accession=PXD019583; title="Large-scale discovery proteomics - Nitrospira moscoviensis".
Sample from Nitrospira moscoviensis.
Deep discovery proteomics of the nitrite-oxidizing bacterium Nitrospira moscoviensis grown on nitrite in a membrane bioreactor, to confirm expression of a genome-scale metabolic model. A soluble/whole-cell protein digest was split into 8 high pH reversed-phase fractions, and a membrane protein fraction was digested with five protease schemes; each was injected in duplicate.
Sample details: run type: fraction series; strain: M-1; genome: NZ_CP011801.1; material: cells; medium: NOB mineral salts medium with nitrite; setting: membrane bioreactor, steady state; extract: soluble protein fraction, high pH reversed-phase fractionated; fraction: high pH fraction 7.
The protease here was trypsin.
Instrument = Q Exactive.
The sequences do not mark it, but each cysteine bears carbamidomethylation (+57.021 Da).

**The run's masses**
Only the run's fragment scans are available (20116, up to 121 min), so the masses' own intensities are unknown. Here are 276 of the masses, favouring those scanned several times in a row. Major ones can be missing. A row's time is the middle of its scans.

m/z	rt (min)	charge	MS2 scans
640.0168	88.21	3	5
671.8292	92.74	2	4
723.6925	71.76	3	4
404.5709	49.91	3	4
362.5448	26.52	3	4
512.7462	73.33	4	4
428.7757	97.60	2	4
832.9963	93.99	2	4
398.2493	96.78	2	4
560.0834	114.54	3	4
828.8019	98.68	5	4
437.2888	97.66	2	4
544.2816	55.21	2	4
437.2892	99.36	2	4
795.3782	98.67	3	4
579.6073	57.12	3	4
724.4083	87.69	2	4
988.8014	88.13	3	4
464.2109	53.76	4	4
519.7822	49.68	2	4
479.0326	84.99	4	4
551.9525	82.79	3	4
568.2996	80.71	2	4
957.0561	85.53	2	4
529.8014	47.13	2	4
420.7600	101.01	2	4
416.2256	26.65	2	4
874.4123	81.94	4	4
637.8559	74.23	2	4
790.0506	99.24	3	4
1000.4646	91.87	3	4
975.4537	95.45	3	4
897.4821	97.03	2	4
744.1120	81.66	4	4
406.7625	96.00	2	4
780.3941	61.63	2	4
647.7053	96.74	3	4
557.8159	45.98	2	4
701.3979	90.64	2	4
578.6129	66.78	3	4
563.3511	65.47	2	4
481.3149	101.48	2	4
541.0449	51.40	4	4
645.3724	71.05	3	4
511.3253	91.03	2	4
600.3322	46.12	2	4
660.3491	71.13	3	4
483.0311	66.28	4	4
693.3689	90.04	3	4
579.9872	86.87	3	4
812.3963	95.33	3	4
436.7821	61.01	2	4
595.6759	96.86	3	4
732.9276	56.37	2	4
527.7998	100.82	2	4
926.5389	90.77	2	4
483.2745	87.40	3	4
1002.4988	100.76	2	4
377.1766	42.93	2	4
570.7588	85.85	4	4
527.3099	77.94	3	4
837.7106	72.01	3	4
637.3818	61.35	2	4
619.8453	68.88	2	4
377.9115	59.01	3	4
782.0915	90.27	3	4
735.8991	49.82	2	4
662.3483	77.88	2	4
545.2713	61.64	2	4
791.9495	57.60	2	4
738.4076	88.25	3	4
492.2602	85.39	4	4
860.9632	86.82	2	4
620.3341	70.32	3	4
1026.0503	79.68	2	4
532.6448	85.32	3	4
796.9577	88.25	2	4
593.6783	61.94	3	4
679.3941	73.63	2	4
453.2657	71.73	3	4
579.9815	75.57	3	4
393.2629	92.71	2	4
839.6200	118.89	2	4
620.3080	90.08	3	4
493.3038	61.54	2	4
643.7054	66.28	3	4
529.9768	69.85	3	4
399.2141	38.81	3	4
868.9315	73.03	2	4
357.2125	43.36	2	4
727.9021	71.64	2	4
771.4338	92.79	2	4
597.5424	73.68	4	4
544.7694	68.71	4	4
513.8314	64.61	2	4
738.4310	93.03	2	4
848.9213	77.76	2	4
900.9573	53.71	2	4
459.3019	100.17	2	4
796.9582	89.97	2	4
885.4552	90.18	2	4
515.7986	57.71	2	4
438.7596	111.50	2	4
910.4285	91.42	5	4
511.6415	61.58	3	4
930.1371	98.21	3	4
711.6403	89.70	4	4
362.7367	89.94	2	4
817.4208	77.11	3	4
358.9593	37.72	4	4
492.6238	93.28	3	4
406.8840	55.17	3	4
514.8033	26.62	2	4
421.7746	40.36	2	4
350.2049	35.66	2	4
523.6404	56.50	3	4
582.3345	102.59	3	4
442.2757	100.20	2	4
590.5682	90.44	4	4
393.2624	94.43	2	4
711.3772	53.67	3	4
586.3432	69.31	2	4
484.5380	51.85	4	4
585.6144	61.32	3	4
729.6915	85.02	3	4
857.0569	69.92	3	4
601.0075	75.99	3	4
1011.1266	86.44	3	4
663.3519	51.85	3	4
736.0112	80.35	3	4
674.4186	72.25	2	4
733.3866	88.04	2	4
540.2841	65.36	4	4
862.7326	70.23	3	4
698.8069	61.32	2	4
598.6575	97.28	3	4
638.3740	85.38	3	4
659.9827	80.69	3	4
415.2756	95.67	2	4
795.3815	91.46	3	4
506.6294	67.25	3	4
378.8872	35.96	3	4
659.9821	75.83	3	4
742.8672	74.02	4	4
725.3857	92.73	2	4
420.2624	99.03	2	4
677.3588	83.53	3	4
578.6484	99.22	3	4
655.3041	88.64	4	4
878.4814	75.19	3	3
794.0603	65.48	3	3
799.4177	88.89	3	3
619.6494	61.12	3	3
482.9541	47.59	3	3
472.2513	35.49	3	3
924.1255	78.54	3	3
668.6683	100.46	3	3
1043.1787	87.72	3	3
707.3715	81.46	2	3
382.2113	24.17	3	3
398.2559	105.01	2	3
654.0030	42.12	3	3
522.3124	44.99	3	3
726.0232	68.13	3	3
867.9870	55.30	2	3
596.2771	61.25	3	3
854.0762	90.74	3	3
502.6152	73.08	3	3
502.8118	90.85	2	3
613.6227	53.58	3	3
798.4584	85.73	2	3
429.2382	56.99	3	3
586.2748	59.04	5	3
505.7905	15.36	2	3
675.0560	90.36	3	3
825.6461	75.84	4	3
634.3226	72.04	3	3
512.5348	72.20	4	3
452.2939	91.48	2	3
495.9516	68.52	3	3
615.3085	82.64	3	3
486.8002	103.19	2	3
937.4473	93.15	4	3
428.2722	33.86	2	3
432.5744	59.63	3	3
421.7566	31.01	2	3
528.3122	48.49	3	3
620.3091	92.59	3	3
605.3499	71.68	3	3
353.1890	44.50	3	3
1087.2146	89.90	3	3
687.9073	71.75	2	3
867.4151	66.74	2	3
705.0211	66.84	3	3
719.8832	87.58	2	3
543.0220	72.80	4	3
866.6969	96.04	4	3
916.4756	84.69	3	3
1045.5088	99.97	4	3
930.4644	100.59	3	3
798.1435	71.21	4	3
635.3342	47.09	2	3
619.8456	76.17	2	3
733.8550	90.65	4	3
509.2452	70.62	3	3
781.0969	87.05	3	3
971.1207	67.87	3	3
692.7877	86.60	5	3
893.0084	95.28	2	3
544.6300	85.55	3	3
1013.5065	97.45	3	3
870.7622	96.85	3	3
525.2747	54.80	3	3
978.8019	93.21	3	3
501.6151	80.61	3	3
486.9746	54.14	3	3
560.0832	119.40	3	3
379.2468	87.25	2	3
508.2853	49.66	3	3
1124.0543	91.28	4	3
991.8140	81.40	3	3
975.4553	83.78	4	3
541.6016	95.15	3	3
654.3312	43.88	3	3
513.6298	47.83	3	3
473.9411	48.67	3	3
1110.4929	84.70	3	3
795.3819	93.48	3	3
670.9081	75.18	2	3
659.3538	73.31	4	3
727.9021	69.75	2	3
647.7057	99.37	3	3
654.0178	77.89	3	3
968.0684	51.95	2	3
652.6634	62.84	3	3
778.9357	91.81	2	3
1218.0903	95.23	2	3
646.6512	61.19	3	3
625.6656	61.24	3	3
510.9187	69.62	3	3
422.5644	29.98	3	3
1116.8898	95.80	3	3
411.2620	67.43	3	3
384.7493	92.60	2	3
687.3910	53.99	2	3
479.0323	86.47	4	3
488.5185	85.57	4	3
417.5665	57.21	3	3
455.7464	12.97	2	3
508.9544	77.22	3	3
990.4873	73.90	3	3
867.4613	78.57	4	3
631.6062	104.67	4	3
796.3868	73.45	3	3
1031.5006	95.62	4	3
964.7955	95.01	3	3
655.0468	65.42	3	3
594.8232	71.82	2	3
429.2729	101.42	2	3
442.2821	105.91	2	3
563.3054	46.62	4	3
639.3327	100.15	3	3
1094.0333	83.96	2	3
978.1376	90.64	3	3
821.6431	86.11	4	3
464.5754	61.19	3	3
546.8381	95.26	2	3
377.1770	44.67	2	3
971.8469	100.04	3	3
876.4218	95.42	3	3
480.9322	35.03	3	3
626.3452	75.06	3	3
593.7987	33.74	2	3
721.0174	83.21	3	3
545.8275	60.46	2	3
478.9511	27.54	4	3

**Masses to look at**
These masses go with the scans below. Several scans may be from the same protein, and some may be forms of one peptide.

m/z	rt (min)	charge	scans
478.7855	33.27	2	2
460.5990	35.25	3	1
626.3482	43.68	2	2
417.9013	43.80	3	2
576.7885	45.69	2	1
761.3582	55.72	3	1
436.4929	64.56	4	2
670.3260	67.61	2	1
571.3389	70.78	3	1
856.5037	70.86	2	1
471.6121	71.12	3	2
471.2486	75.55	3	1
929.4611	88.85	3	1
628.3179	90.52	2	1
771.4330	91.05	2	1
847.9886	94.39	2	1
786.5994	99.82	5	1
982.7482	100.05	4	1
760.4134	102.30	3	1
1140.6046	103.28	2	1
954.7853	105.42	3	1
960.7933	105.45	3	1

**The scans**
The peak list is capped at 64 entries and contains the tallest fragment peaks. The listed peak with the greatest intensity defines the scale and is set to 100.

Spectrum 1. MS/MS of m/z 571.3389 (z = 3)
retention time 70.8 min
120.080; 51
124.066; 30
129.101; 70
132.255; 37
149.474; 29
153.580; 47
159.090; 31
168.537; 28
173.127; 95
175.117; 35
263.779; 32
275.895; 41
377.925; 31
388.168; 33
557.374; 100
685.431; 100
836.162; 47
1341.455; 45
Call: QVLLTTQSGVQGIVLR
Match probability: 60%
Assignments:
- 175.117: y1
- 557.374: y5
- 685.431: y6

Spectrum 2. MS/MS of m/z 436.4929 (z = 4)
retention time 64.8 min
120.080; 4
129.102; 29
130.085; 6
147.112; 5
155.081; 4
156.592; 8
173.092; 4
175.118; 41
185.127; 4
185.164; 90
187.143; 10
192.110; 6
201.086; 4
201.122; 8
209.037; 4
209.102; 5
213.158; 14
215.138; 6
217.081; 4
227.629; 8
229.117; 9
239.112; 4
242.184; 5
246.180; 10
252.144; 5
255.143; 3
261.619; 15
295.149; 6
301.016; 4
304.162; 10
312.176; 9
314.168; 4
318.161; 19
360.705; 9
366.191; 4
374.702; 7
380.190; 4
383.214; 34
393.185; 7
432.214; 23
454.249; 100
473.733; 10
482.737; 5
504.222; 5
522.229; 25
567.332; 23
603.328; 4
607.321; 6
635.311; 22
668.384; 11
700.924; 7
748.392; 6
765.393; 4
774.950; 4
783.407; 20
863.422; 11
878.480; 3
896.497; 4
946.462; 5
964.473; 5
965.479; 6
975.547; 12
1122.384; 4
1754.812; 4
Call: VLPGTHELLDTLAAHR
Match probability: 99%
Assignments:
- 175.118: y1
- 312.176: y2
- 156.592: y2(2+)
- 383.214: y3
- 192.110: y3(2+)
- 454.249: y4
- 227.629: y4(2+)
- 567.332: y5
- 668.384: y6
- 783.407: y7
- 896.497: y8
- 213.158: b2
- 295.149: y2-NH3
- 366.191: y3-NH3
- 765.393: y7-H2O
- 878.480: y8-H2O
- 185.164: a2
- 155.081: internal PG
- 185.127: internal LA
- 187.143: internal TL-CO
- 201.122: internal LD-CO
- 209.102: internal AH
- 215.138: internal TL
- 217.081: internal DT
- 229.117: internal LD
- 239.112: internal TH
- 380.190: internal HEL
- 393.185: internal PGTH
- 522.229: internal PGTHE
- 635.311: internal PGTHEL

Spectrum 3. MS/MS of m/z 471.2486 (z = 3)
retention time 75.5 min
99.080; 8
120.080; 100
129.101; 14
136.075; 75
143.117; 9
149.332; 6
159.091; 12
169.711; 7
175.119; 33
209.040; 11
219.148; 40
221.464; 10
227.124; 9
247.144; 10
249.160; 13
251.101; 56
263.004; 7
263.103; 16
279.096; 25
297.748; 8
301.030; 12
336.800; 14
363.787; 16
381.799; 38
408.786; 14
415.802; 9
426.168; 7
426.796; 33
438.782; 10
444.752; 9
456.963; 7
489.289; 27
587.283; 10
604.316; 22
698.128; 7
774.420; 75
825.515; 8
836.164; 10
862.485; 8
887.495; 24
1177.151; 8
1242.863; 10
Call: VFDYLGLDWKR
Match probability: 99%
Assignments:
- 175.119: y1
- 489.289: y3
- 604.316: y4
- 774.420: y6
- 887.495: y7
- 247.144: b2
- 587.283: y4-NH3
- 219.148: a2
- 251.101: internal DY-CO
- 263.103: internal FD
- 279.096: internal DY
- 120.080: Imm-F
- 136.075: Imm-Y
- 159.091: Imm-W

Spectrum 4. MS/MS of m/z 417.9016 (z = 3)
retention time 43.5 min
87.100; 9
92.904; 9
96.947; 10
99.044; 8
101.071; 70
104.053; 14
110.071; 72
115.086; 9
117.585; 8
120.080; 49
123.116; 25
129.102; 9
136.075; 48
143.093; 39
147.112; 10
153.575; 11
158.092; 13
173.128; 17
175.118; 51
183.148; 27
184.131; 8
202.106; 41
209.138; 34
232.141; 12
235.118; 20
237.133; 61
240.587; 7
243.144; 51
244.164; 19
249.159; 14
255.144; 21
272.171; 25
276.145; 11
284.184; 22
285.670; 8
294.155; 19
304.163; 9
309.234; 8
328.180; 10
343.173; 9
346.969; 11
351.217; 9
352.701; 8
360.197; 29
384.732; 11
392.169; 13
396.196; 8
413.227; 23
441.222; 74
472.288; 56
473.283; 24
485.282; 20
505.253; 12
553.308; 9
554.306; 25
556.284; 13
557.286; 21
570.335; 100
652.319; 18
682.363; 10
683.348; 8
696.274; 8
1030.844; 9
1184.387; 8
Call: HVGFLQPLQGR
Match probability: 99%
Assignments:
- 175.118: y1
- 232.141: y2
- 360.197: y3
- 473.283: y4
- 570.335: y5
- 285.670: y5(2+)
- 237.133: b2
- 294.155: b3
- 441.222: b4
- 554.306: b5
- 682.363: b6
- 158.092: y1-NH3
- 343.173: y3-NH3
- 553.308: y5-NH3
- 276.145: b3-H2O
- 209.138: a2
- 413.227: a4
- 304.163: internal VGF
- 101.071: Imm-Q
- 110.071: Imm-H
- 120.080: Imm-F

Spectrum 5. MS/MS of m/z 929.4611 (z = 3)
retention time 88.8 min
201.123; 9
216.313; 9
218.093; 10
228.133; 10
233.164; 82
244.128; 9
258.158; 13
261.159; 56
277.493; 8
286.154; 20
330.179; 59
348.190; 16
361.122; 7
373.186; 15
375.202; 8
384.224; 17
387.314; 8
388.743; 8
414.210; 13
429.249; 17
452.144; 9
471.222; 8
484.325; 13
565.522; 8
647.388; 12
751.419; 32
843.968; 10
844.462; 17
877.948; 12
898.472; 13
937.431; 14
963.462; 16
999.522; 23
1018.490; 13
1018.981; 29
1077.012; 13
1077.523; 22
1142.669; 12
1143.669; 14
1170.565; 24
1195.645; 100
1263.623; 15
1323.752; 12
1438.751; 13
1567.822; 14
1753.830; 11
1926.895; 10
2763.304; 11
Call: FLSVWVQ(deam)GDGEEDKPVTFTNVYVR
Match probability: 80%
Also possible: FLSVWVQGDGEEDKPVTFTNVYVR as its M+1 isotope (10%)
The 1 Da shift has two readings: isotope or deamidation.
Assignments, taking the likeliest candidate:
- 751.419: y6
- 898.472: y7
- 999.522: y8
- 1195.645: y10
- 1323.752: y11
- 1438.751: y12
- 1567.822: y13
- 963.462: y17(2+)
- 1077.523: y19(2+)
- 1170.565: y20(2+)
- 1263.623: y22(2+)
- 261.159: b2
- 348.190: b3
- 1018.490: b18(2+)
- 1018.981: y18-H2O(2+)
- 330.179: b3-H2O
- 429.249: b4-H2O
- 233.164: a2
- 201.123: internal LS
- 244.128: internal DK
- 258.158: internal VW-CO
- 286.154: internal VW
- 373.186: internal SVW

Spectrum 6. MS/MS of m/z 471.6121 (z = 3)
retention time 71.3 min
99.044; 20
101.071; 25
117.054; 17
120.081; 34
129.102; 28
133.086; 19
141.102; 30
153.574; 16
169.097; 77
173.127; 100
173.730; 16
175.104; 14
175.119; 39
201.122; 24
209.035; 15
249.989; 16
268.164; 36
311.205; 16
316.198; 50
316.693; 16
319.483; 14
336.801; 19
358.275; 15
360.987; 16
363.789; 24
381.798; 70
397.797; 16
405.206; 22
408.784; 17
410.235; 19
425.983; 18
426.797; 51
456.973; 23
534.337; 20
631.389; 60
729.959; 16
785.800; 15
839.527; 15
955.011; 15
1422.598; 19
Call: TVPAVAAATPFVLR
Match probability: 90%
Assignments:
- 175.119: y1
- 534.337: y4
- 631.389: y5
- 316.198: y5(2+)
- 201.122: b2
- 173.127: a2
- 268.164: internal VPA
- 410.235: internal PAVAA
- 120.081: Imm-F

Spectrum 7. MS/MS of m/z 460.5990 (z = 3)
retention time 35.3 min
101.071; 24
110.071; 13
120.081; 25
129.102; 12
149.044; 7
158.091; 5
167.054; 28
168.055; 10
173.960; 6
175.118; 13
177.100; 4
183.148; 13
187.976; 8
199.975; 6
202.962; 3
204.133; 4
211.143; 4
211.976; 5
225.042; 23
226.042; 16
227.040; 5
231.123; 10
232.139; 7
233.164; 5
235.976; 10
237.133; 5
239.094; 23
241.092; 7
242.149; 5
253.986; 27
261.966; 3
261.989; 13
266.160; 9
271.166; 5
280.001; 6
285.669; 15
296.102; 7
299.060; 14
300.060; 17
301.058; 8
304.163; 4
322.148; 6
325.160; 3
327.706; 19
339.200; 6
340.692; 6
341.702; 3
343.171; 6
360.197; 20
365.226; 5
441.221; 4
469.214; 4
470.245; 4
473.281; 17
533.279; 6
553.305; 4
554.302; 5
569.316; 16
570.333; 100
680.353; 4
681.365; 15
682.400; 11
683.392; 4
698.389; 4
Compared with scan 4, this peptide measures about 128.09 Da heavier. The peaks in common include that scan's y1, y2, y3, y4, y5 and y5(2+). Shifted by that mass: that scan's b2 to 365.226 (b3 here), b4 to 569.316 (b5 here), b5 to 682.400 (b6 here).
Call: KHVGFLQPLQGR
Match probability: 99%
Assignments:
- 175.118: y1
- 232.139: y2
- 360.197: y3
- 473.281: y4
- 570.333: y5
- 285.669: y5(2+)
- 698.389: y6
- 266.160: b2
- 365.226: b3
- 569.316: b5
- 682.400: b6
- 341.702: b6(2+)
- 158.091: y1-NH3
- 343.171: y3-NH3
- 553.305: y5-NH3
- 681.365: y6-NH3
- 183.148: internal PL-CO
- 211.143: internal PL
- 237.133: internal HV
- 242.149: internal LQ
- 304.163: internal VGF
- 339.200: internal LQP
- 441.221: internal HVGF
- 101.071: Imm-Q
- 110.071: Imm-H
- 120.081: Imm-F

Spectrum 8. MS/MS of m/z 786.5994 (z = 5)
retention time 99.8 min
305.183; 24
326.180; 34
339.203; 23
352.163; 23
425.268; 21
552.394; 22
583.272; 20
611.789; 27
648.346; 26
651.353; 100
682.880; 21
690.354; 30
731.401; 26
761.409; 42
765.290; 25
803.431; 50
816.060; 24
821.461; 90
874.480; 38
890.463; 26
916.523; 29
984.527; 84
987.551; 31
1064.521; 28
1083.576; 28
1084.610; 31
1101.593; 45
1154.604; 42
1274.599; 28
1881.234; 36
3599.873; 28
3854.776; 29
Call: LKDVAAYEQWYQTPHAYPQLLQEAVYGLPELHR as its M+2 isotope
Match probability: 50%
Assignments:
- 425.268: y3
- 651.353: y5
- 326.180: y5(2+)
- 821.461: y7
- 984.527: y8
- 1083.576: y9
- 761.409: b7
- 890.463: b8
- 874.480: y15-H2O(2+)
- 339.203: b3-H2O

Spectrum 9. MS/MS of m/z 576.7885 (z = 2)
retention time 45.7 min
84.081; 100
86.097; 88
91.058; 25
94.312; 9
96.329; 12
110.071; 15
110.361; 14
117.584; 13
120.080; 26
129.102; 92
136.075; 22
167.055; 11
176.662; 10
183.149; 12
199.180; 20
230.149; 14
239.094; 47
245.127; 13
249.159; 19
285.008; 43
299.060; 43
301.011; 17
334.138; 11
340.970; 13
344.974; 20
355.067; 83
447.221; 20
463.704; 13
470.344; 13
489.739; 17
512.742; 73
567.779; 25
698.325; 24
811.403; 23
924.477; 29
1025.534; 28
Call: none found

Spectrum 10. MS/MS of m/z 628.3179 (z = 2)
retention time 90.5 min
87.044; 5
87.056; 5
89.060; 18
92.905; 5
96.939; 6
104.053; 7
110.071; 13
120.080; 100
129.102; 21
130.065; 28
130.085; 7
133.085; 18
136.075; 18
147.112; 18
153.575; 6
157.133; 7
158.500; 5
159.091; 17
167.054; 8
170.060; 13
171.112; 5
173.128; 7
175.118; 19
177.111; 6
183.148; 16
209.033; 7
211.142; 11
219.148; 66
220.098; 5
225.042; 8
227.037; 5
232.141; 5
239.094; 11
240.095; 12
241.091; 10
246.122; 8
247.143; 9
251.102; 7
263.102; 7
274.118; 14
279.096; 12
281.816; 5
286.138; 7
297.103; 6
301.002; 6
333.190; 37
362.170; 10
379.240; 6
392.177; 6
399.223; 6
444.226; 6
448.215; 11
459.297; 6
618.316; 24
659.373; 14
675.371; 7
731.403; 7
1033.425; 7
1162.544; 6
Against scan 3, the neutral mass is about 156.10 Da lighter. Shared peaks include that scan's b2. Moved by the same mass: scan 3's y3 to 333.190 (y2 here), y4 to 448.215 (y3 here), y6 to 618.316 (y5 here), y7 to 731.403 (y6 here).
Call: VFDYLGLDWK
Match probability: 99%
Assignments:
- 147.112: y1
- 333.190: y2
- 448.215: y3
- 618.316: y5
- 731.403: y6
- 247.143: b2
- 362.170: b3
- 129.102: y1-H2O
- 130.085: y1-NH3
- 219.148: a2
- 171.112: internal LG
- 251.102: internal DY-CO
- 263.102: internal FD
- 279.096: internal DY
- 286.138: internal GLD
- 392.177: internal DYL
- 399.223: internal LGLD
- 120.080: Imm-F
- 136.075: Imm-Y
- 159.091: Imm-W

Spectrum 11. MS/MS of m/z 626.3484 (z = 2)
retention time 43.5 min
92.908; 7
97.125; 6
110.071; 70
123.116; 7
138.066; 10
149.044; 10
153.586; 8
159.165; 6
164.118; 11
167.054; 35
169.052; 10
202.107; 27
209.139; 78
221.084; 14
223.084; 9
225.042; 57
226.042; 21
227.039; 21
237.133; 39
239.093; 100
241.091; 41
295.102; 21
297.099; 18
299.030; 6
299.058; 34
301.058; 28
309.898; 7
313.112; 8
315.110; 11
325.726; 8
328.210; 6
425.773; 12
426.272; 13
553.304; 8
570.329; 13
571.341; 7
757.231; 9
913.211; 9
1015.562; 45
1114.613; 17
Call: HVGFLQPLQGR
Match probability: 60%
Assignments:
- 570.329: y5
- 1015.562: y9
- 237.133: b2
- 553.304: y5-NH3
- 209.139: a2
- 110.071: Imm-H

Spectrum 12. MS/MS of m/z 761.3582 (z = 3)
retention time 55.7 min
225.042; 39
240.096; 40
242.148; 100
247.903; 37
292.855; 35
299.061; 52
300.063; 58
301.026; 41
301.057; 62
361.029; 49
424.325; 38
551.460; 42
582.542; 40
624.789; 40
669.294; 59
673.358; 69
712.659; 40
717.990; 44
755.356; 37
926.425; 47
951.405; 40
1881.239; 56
Call: none found

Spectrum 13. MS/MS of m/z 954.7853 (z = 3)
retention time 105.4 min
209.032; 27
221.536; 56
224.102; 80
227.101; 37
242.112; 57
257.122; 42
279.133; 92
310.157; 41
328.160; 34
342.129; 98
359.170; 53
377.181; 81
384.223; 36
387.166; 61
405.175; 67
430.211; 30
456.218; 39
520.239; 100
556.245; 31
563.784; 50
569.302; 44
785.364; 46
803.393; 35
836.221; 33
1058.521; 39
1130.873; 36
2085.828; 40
Call: GAAGQAIQAMNLMMGLPEDTGLTAPGSYP
Match probability: 60%
Assignments:
- 279.133: y2
- 520.239: y5
- 257.122: b4
- 456.218: b6
- 569.302: b7
- 405.175: y4-H2O
- 224.102: internal PGS-H2O
- 242.112: internal PGS
- 328.160: internal AAGQ
- 342.129: internal PED
- 384.223: internal AIQA
- 430.211: internal AMNL

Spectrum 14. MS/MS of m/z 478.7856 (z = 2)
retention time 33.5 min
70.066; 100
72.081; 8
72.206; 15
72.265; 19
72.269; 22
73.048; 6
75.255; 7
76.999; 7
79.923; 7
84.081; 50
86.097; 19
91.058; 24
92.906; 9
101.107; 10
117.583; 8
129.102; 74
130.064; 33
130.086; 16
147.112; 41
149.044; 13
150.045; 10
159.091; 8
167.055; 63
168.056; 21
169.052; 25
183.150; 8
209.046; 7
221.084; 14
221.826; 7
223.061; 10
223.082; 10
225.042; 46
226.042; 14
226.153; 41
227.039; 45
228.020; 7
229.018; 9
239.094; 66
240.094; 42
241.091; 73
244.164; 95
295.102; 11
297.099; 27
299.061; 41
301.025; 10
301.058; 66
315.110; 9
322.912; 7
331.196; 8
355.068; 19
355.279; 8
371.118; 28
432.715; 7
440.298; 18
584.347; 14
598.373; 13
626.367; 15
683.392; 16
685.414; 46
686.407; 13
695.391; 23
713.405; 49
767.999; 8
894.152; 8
Call: RILGWSPK
Match probability: 99%
Assignments:
- 147.112: y1
- 244.164: y2
- 331.196: y3
- 440.298: b4
- 626.367: b5
- 713.405: b6
- 129.102: y1-H2O
- 130.086: y1-NH3
- 226.153: y2-H2O
- 695.391: b6-H2O
- 355.279: a3
- 685.414: a6
- 70.066: Imm-P
- 84.081: Imm-K-NH3
- 86.097: Imm-L/I
- 101.107: Imm-K
- 159.091: Imm-W

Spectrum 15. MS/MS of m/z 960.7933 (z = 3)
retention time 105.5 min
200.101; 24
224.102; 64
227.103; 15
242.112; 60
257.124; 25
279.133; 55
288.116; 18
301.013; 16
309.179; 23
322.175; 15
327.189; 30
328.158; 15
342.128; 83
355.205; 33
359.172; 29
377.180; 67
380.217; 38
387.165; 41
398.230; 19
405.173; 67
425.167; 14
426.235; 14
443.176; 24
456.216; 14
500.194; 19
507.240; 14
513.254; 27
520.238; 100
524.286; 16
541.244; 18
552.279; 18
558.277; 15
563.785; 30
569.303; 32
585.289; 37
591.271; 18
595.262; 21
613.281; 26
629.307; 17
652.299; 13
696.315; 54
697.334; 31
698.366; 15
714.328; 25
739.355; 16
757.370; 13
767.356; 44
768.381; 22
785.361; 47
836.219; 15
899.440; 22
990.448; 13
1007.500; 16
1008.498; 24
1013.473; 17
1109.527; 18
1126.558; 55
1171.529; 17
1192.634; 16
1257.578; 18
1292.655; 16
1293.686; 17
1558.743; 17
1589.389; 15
Call: GAAGQAIQAMNLMM(ox)GLPEDTGLTAPGSYP as its M+2 isotope
Match probability: 70%
Also possible: GAAGQAIQAMNLM(ox)MGLPEDTGLTAPGSYP as its M+2 isotope (10%)
The site of the modification is ambiguous.
Assignments, taking the likeliest candidate:
- 279.133: y2
- 520.238: y5
- 591.271: y6
- 200.101: b3
- 257.124: b4
- 456.216: b6
- 569.303: b7
- 768.381: b9
- 899.440: b10
- 1013.473: b11
- 1126.558: b12
- 1257.578: b13
- 405.173: y4-H2O
- 552.279: b7-NH3
- 1109.527: b12-NH3
- 224.102: internal PGS-H2O
- 242.112: internal PGS
- 328.158: internal AAGQ
- 342.128: internal PED
- 359.172: internal MNL
- 443.176: internal PEDT
- 500.194: internal PEDTG
- 613.281: internal PEDTGL

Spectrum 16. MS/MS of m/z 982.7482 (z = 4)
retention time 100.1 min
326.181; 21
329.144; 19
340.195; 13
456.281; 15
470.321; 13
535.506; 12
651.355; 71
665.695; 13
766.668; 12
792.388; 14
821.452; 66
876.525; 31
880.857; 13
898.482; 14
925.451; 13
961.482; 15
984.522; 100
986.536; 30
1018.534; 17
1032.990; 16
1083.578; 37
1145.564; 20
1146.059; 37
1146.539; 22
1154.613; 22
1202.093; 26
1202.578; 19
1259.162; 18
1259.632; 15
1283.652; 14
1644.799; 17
Call: LKDVAAYEQWYQTPHAYPQLLQEAVYGLPELHR as its M+1 isotope
Match probability: 85%
Assignments:
- 651.355: y5
- 326.181: y5(2+)
- 821.452: y7
- 984.522: y8
- 1083.578: y9
- 1154.613: y10
- 1283.652: y11
- 456.281: b4
- 1018.534: b9
- 1032.990: b17(2+)
- 1145.564: b19(2+)
- 1202.093: b20(2+)
- 329.144: internal QEA
- 1146.059: b19(2+) isotope

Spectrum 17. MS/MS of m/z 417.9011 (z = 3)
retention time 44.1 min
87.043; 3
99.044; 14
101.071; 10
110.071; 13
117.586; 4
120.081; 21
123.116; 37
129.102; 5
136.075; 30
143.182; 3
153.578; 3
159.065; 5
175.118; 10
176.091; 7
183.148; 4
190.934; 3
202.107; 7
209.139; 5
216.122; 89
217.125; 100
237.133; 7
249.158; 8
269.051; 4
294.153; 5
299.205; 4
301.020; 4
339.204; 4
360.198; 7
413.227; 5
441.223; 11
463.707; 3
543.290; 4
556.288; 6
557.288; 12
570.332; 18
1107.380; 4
Same precursor as scan 4. Shared peaks include that scan's b2, b3, b4, y1, y3 and y5.
Call: HVGFLQPLQGR
Match probability: 99%
Assignments:
- 175.118: y1
- 360.198: y3
- 570.332: y5
- 237.133: b2
- 294.153: b3
- 441.223: b4
- 209.139: a2
- 413.227: a4
- 339.204: internal LQP
- 101.071: Imm-Q
- 110.071: Imm-H
- 120.081: Imm-F

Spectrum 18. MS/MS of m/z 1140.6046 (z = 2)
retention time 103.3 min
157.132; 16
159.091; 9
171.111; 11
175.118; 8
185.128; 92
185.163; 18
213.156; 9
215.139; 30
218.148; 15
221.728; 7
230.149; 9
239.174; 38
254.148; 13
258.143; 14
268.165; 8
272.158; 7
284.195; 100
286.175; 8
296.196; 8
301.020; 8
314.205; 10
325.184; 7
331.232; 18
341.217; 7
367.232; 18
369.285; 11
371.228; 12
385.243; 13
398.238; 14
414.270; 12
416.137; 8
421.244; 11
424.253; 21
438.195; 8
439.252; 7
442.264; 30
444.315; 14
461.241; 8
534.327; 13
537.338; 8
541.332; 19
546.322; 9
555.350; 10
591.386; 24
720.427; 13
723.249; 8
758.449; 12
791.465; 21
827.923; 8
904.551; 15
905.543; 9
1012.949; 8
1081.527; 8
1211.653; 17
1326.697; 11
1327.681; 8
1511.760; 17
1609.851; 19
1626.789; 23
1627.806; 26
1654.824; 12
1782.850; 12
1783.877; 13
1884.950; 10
Call: IAVITGVN(deam)GQDGSYLAEFLLAK
Match probability: 90%
Assignments:
- 218.148: y2
- 331.232: y3
- 444.315: y4
- 591.386: y5
- 720.427: y6
- 791.465: y7
- 904.551: y8
- 1211.653: y11
- 1326.697: y12
- 1511.760: y14
- 1626.789: y15
- 185.128: b2
- 284.195: b3
- 555.350: b6
- 314.205: y3-NH3
- 537.338: b6-H2O
- 157.132: a2
- 171.111: internal AV
- 215.139: internal IT
- 254.148: internal ITG-H2O
- 258.143: internal TGV
- 272.158: internal ITG
- 371.228: internal VITG
- 385.243: internal AVIT
- 416.137: internal N(deam)GQD
- 461.241: internal LAEF
- 1627.806: y15 isotope

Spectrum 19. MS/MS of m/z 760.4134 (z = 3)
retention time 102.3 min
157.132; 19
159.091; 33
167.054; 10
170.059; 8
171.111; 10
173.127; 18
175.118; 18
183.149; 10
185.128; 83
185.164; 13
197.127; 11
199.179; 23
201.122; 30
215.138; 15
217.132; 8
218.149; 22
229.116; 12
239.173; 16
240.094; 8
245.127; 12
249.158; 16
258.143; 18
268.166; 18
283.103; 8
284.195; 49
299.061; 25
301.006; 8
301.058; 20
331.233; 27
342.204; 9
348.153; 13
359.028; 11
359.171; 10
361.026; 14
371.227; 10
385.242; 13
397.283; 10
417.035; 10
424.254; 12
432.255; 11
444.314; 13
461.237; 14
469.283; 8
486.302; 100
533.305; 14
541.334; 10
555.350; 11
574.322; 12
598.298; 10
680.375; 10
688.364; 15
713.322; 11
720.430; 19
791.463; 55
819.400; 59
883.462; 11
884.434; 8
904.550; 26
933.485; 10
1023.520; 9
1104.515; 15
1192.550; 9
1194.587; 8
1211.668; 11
Compared with scan 18, the neutral mass is about 0.98 Da lighter. Shared peaks include scan 18's b6, y2, y3, y4, y6, y7, y8 and y11.
Call: IAVITGVNGQDGSYLAEFLLAK
Match probability: 99%
Assignments:
- 218.149: y2
- 331.233: y3
- 444.314: y4
- 720.430: y6
- 791.463: y7
- 904.550: y8
- 1211.668: y11
- 185.128: b2
- 284.195: b3
- 397.283: b4
- 555.350: b6
- 201.122: y2-NH3
- 933.485: y18-NH3(2+)
- 157.132: a2
- 258.143: internal TGV
- 348.153: internal AEF
- 371.227: internal VITG
- 385.242: internal AVIT
- 461.237: internal LAEF

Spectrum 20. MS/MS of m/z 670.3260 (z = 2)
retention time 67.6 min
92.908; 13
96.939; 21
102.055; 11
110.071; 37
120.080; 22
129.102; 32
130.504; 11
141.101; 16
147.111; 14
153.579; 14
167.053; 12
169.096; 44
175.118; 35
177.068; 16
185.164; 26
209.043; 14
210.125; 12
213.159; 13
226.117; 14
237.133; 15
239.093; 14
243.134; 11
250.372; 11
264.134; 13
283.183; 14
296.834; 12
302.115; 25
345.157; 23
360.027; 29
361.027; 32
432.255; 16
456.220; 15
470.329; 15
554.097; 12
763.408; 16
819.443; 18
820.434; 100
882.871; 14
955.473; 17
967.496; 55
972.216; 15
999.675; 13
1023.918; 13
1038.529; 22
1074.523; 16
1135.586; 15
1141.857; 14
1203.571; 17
Call: M(ox)GPAFGSMLLSGR
Match probability: 99%
Assignments:
- 175.118: y1
- 432.255: y4
- 763.408: y7
- 820.434: y8
- 967.496: y9
- 1038.529: y10
- 1135.586: y11
- 302.115: b3
- 456.220: b5-CH4SO
- 177.068: a2
- 226.117: internal GPA
- 120.080: Imm-F

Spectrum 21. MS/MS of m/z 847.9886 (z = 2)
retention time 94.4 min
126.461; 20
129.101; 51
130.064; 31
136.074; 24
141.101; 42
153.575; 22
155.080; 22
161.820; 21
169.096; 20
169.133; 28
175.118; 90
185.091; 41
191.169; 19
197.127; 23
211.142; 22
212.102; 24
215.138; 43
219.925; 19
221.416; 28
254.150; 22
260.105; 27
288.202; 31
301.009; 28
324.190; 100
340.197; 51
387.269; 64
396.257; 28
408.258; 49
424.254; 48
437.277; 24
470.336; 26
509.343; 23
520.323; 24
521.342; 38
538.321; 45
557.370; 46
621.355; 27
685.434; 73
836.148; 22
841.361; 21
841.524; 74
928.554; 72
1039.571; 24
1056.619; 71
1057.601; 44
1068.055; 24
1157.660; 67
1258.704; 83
Call: (pyro)-QVLLTTQSGVQGIVLR
Match probability: 99%
Assignments:
- 175.118: y1
- 288.202: y2
- 387.269: y3
- 557.370: y5
- 685.434: y6
- 841.524: y8
- 928.554: y9
- 1056.619: y10
- 1157.660: y11
- 1258.704: y12
- 324.190: b3
- 437.277: b4
- 538.321: b5
- 621.355: b6-H2O
- 197.127: internal LT-H2O
- 215.138: internal LT

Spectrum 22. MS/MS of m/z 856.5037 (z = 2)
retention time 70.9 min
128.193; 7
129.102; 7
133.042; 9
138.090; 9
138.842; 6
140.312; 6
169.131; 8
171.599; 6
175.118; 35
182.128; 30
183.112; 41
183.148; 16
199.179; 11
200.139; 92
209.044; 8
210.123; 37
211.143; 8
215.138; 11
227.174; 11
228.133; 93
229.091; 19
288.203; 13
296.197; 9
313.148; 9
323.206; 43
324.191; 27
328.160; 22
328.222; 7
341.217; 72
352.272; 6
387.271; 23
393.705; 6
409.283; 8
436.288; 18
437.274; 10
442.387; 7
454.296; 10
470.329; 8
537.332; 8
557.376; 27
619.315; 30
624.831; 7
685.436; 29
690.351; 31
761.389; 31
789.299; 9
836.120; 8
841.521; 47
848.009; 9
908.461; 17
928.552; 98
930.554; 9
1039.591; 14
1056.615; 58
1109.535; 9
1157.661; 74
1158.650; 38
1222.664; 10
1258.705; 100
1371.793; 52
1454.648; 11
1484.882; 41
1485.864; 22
Compared with scan 21, this peptide measures about 17.03 Da heavier. The peaks in common include that scan's y3, y5, y6, y8, y9, y10, y11 and y12. Shifted by that mass: scan 21's b3 to 341.217, b4 to 454.296.
Call: QVLLTTQSGVQGIVLR
Match probability: 99%
Assignments:
- 175.118: y1
- 288.203: y2
- 387.271: y3
- 557.376: y5
- 685.436: y6
- 841.521: y8
- 928.552: y9
- 1056.615: y10
- 1157.661: y11
- 1258.705: y12
- 1371.793: y13
- 1484.882: y14
- 228.133: b2
- 341.217: b3
- 454.296: b4
- 1039.591: y10-NH3
- 210.123: b2-H2O
- 323.206: b3-H2O
- 324.191: b3-NH3
- 436.288: b4-H2O
- 437.274: b4-NH3
- 537.332: b5-H2O
- 200.139: a2
- 199.179: internal LL-CO
- 215.138: internal LT
- 227.174: internal LL
- 328.222: internal LLT
Another precursor seems to contribute: NNVCFGGGVPIGGACNSFAAGTATNR/3 at m/z 857.06, with b2 229.091, b3 328.160, y6 619.315, y7 690.351, y8 761.389, y9 908.461, y11 1109.535, y15 1454.648

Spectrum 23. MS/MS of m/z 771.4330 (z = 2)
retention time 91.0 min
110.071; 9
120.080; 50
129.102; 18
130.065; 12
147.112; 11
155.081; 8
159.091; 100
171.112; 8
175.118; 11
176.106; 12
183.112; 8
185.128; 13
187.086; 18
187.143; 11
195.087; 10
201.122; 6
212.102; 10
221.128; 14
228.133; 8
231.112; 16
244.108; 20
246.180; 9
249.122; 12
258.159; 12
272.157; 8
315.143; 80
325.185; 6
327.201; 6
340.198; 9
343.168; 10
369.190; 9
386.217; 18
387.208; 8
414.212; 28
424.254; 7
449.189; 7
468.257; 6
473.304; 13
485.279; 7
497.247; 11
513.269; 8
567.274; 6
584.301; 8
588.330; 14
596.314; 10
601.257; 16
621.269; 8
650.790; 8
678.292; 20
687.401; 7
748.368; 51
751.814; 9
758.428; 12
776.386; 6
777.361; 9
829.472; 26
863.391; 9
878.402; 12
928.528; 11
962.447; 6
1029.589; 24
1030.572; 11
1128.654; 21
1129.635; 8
Call: AGWVVTVAAVDNLVK
Match probability: 99%
Assignments:
- 147.112: y1
- 246.180: y2
- 473.304: y4
- 588.330: y5
- 687.401: y6
- 758.428: y7
- 829.472: y8
- 928.528: y9
- 1029.589: y10
- 1128.654: y11
- 315.143: b3
- 414.212: b4
- 129.102: y1-H2O
- 596.314: b6-H2O
- 386.217: a4
- 272.157: internal TVA
- 327.201: internal NLV
- 159.091: Imm-W

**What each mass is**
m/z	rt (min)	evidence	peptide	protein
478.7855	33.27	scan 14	RILGWSPK	MUR
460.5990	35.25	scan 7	KHVGFLQPLQGR	Uncharacterized protein (A0A0K2GCX7)
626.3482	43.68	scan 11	HVGFLQPLQGR (uncertain)	Uncharacterized protein (A0A0K2GCX7), if the peptide is right
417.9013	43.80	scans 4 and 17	HVGFLQPLQGR	Uncharacterized protein (A0A0K2GCX7)
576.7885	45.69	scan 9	not assigned	-
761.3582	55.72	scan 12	not assigned	-
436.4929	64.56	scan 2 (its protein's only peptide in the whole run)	VLPGTHELLDTLAAHR	Putative Phosphoglycolate phosphatase (A0A0K2GBU9) (rests on one peptide)
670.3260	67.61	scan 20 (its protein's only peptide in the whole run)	M(ox)GPAFGSMLLSGR	thi4 (rests on one peptide)
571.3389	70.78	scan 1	QVLLTTQSGVQGIVLR (uncertain)	lolC, if the peptide is right
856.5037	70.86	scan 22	QVLLTTQSGVQGIVLR	lolC
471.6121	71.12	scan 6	TVPAVAAATPFVLR	lolC
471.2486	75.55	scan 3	VFDYLGLDWKR	MUR
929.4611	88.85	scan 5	FLSVWVQ(deam)GDGEEDKPVTFTNVYVR (uncertain)	Uncharacterized protein (A0A0K2GCX7)
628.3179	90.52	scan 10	VFDYLGLDWK	MUR
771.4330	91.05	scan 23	AGWVVTVAAVDNLVK	argC
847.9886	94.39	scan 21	(pyro)-QVLLTTQSGVQGIVLR	lolC
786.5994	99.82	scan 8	LKDVAAYEQWYQTPHAYPQLLQEAVYGLPELHR as its M+2 isotope (uncertain)	argC, if the peptide is right
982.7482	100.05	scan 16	LKDVAAYEQWYQTPHAYPQLLQEAVYGLPELHR as its M+1 isotope	argC
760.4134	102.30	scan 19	IAVITGVNGQDGSYLAEFLLAK	MUR
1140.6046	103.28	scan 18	IAVITGVN(deam)GQDGSYLAEFLLAK	MUR
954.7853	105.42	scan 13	GAAGQAIQAMNLMMGLPEDTGLTAPGSYP (uncertain)	argC, if the peptide is right
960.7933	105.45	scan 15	GAAGQAIQAMNLMM(ox)GLPEDTGLTAPGSYP as its M+2 isotope (site uncertain)	argC

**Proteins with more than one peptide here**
- Scans 3, 10, 14, 18 and 19: 4 peptides of GDP-mannose 4,6-dehydratase (MUR, A0A0K2GG12). These scans cover residues 7-28, 267-277 and 303-310 of its 342 residues.
- Scans 4, 5, 7 and 17: 3 peptides of Uncharacterized protein (NITMOv2_2395, A0A0K2GCX7). These scans cover residues 41-64 and 72-83 of its 125 residues. Scan 11 may belong here too.
- Scans 6, 21 and 22: 2 peptides of Lipoprotein-releasing system, transmembrane protein LolC (lolC, A0A0K2GDK8). These scans cover residues 88-117 of its 425 residues. Scan 1 may belong here too.
- Scans 15, 16 and 23: 3 peptides of N-acetyl-gamma-glutamyl-phosphate reductase (argC, A0A0K2GB54). These scans cover residues 106-138 and 306-349 of its 349 residues. Scans 8 and 13 may belong here too.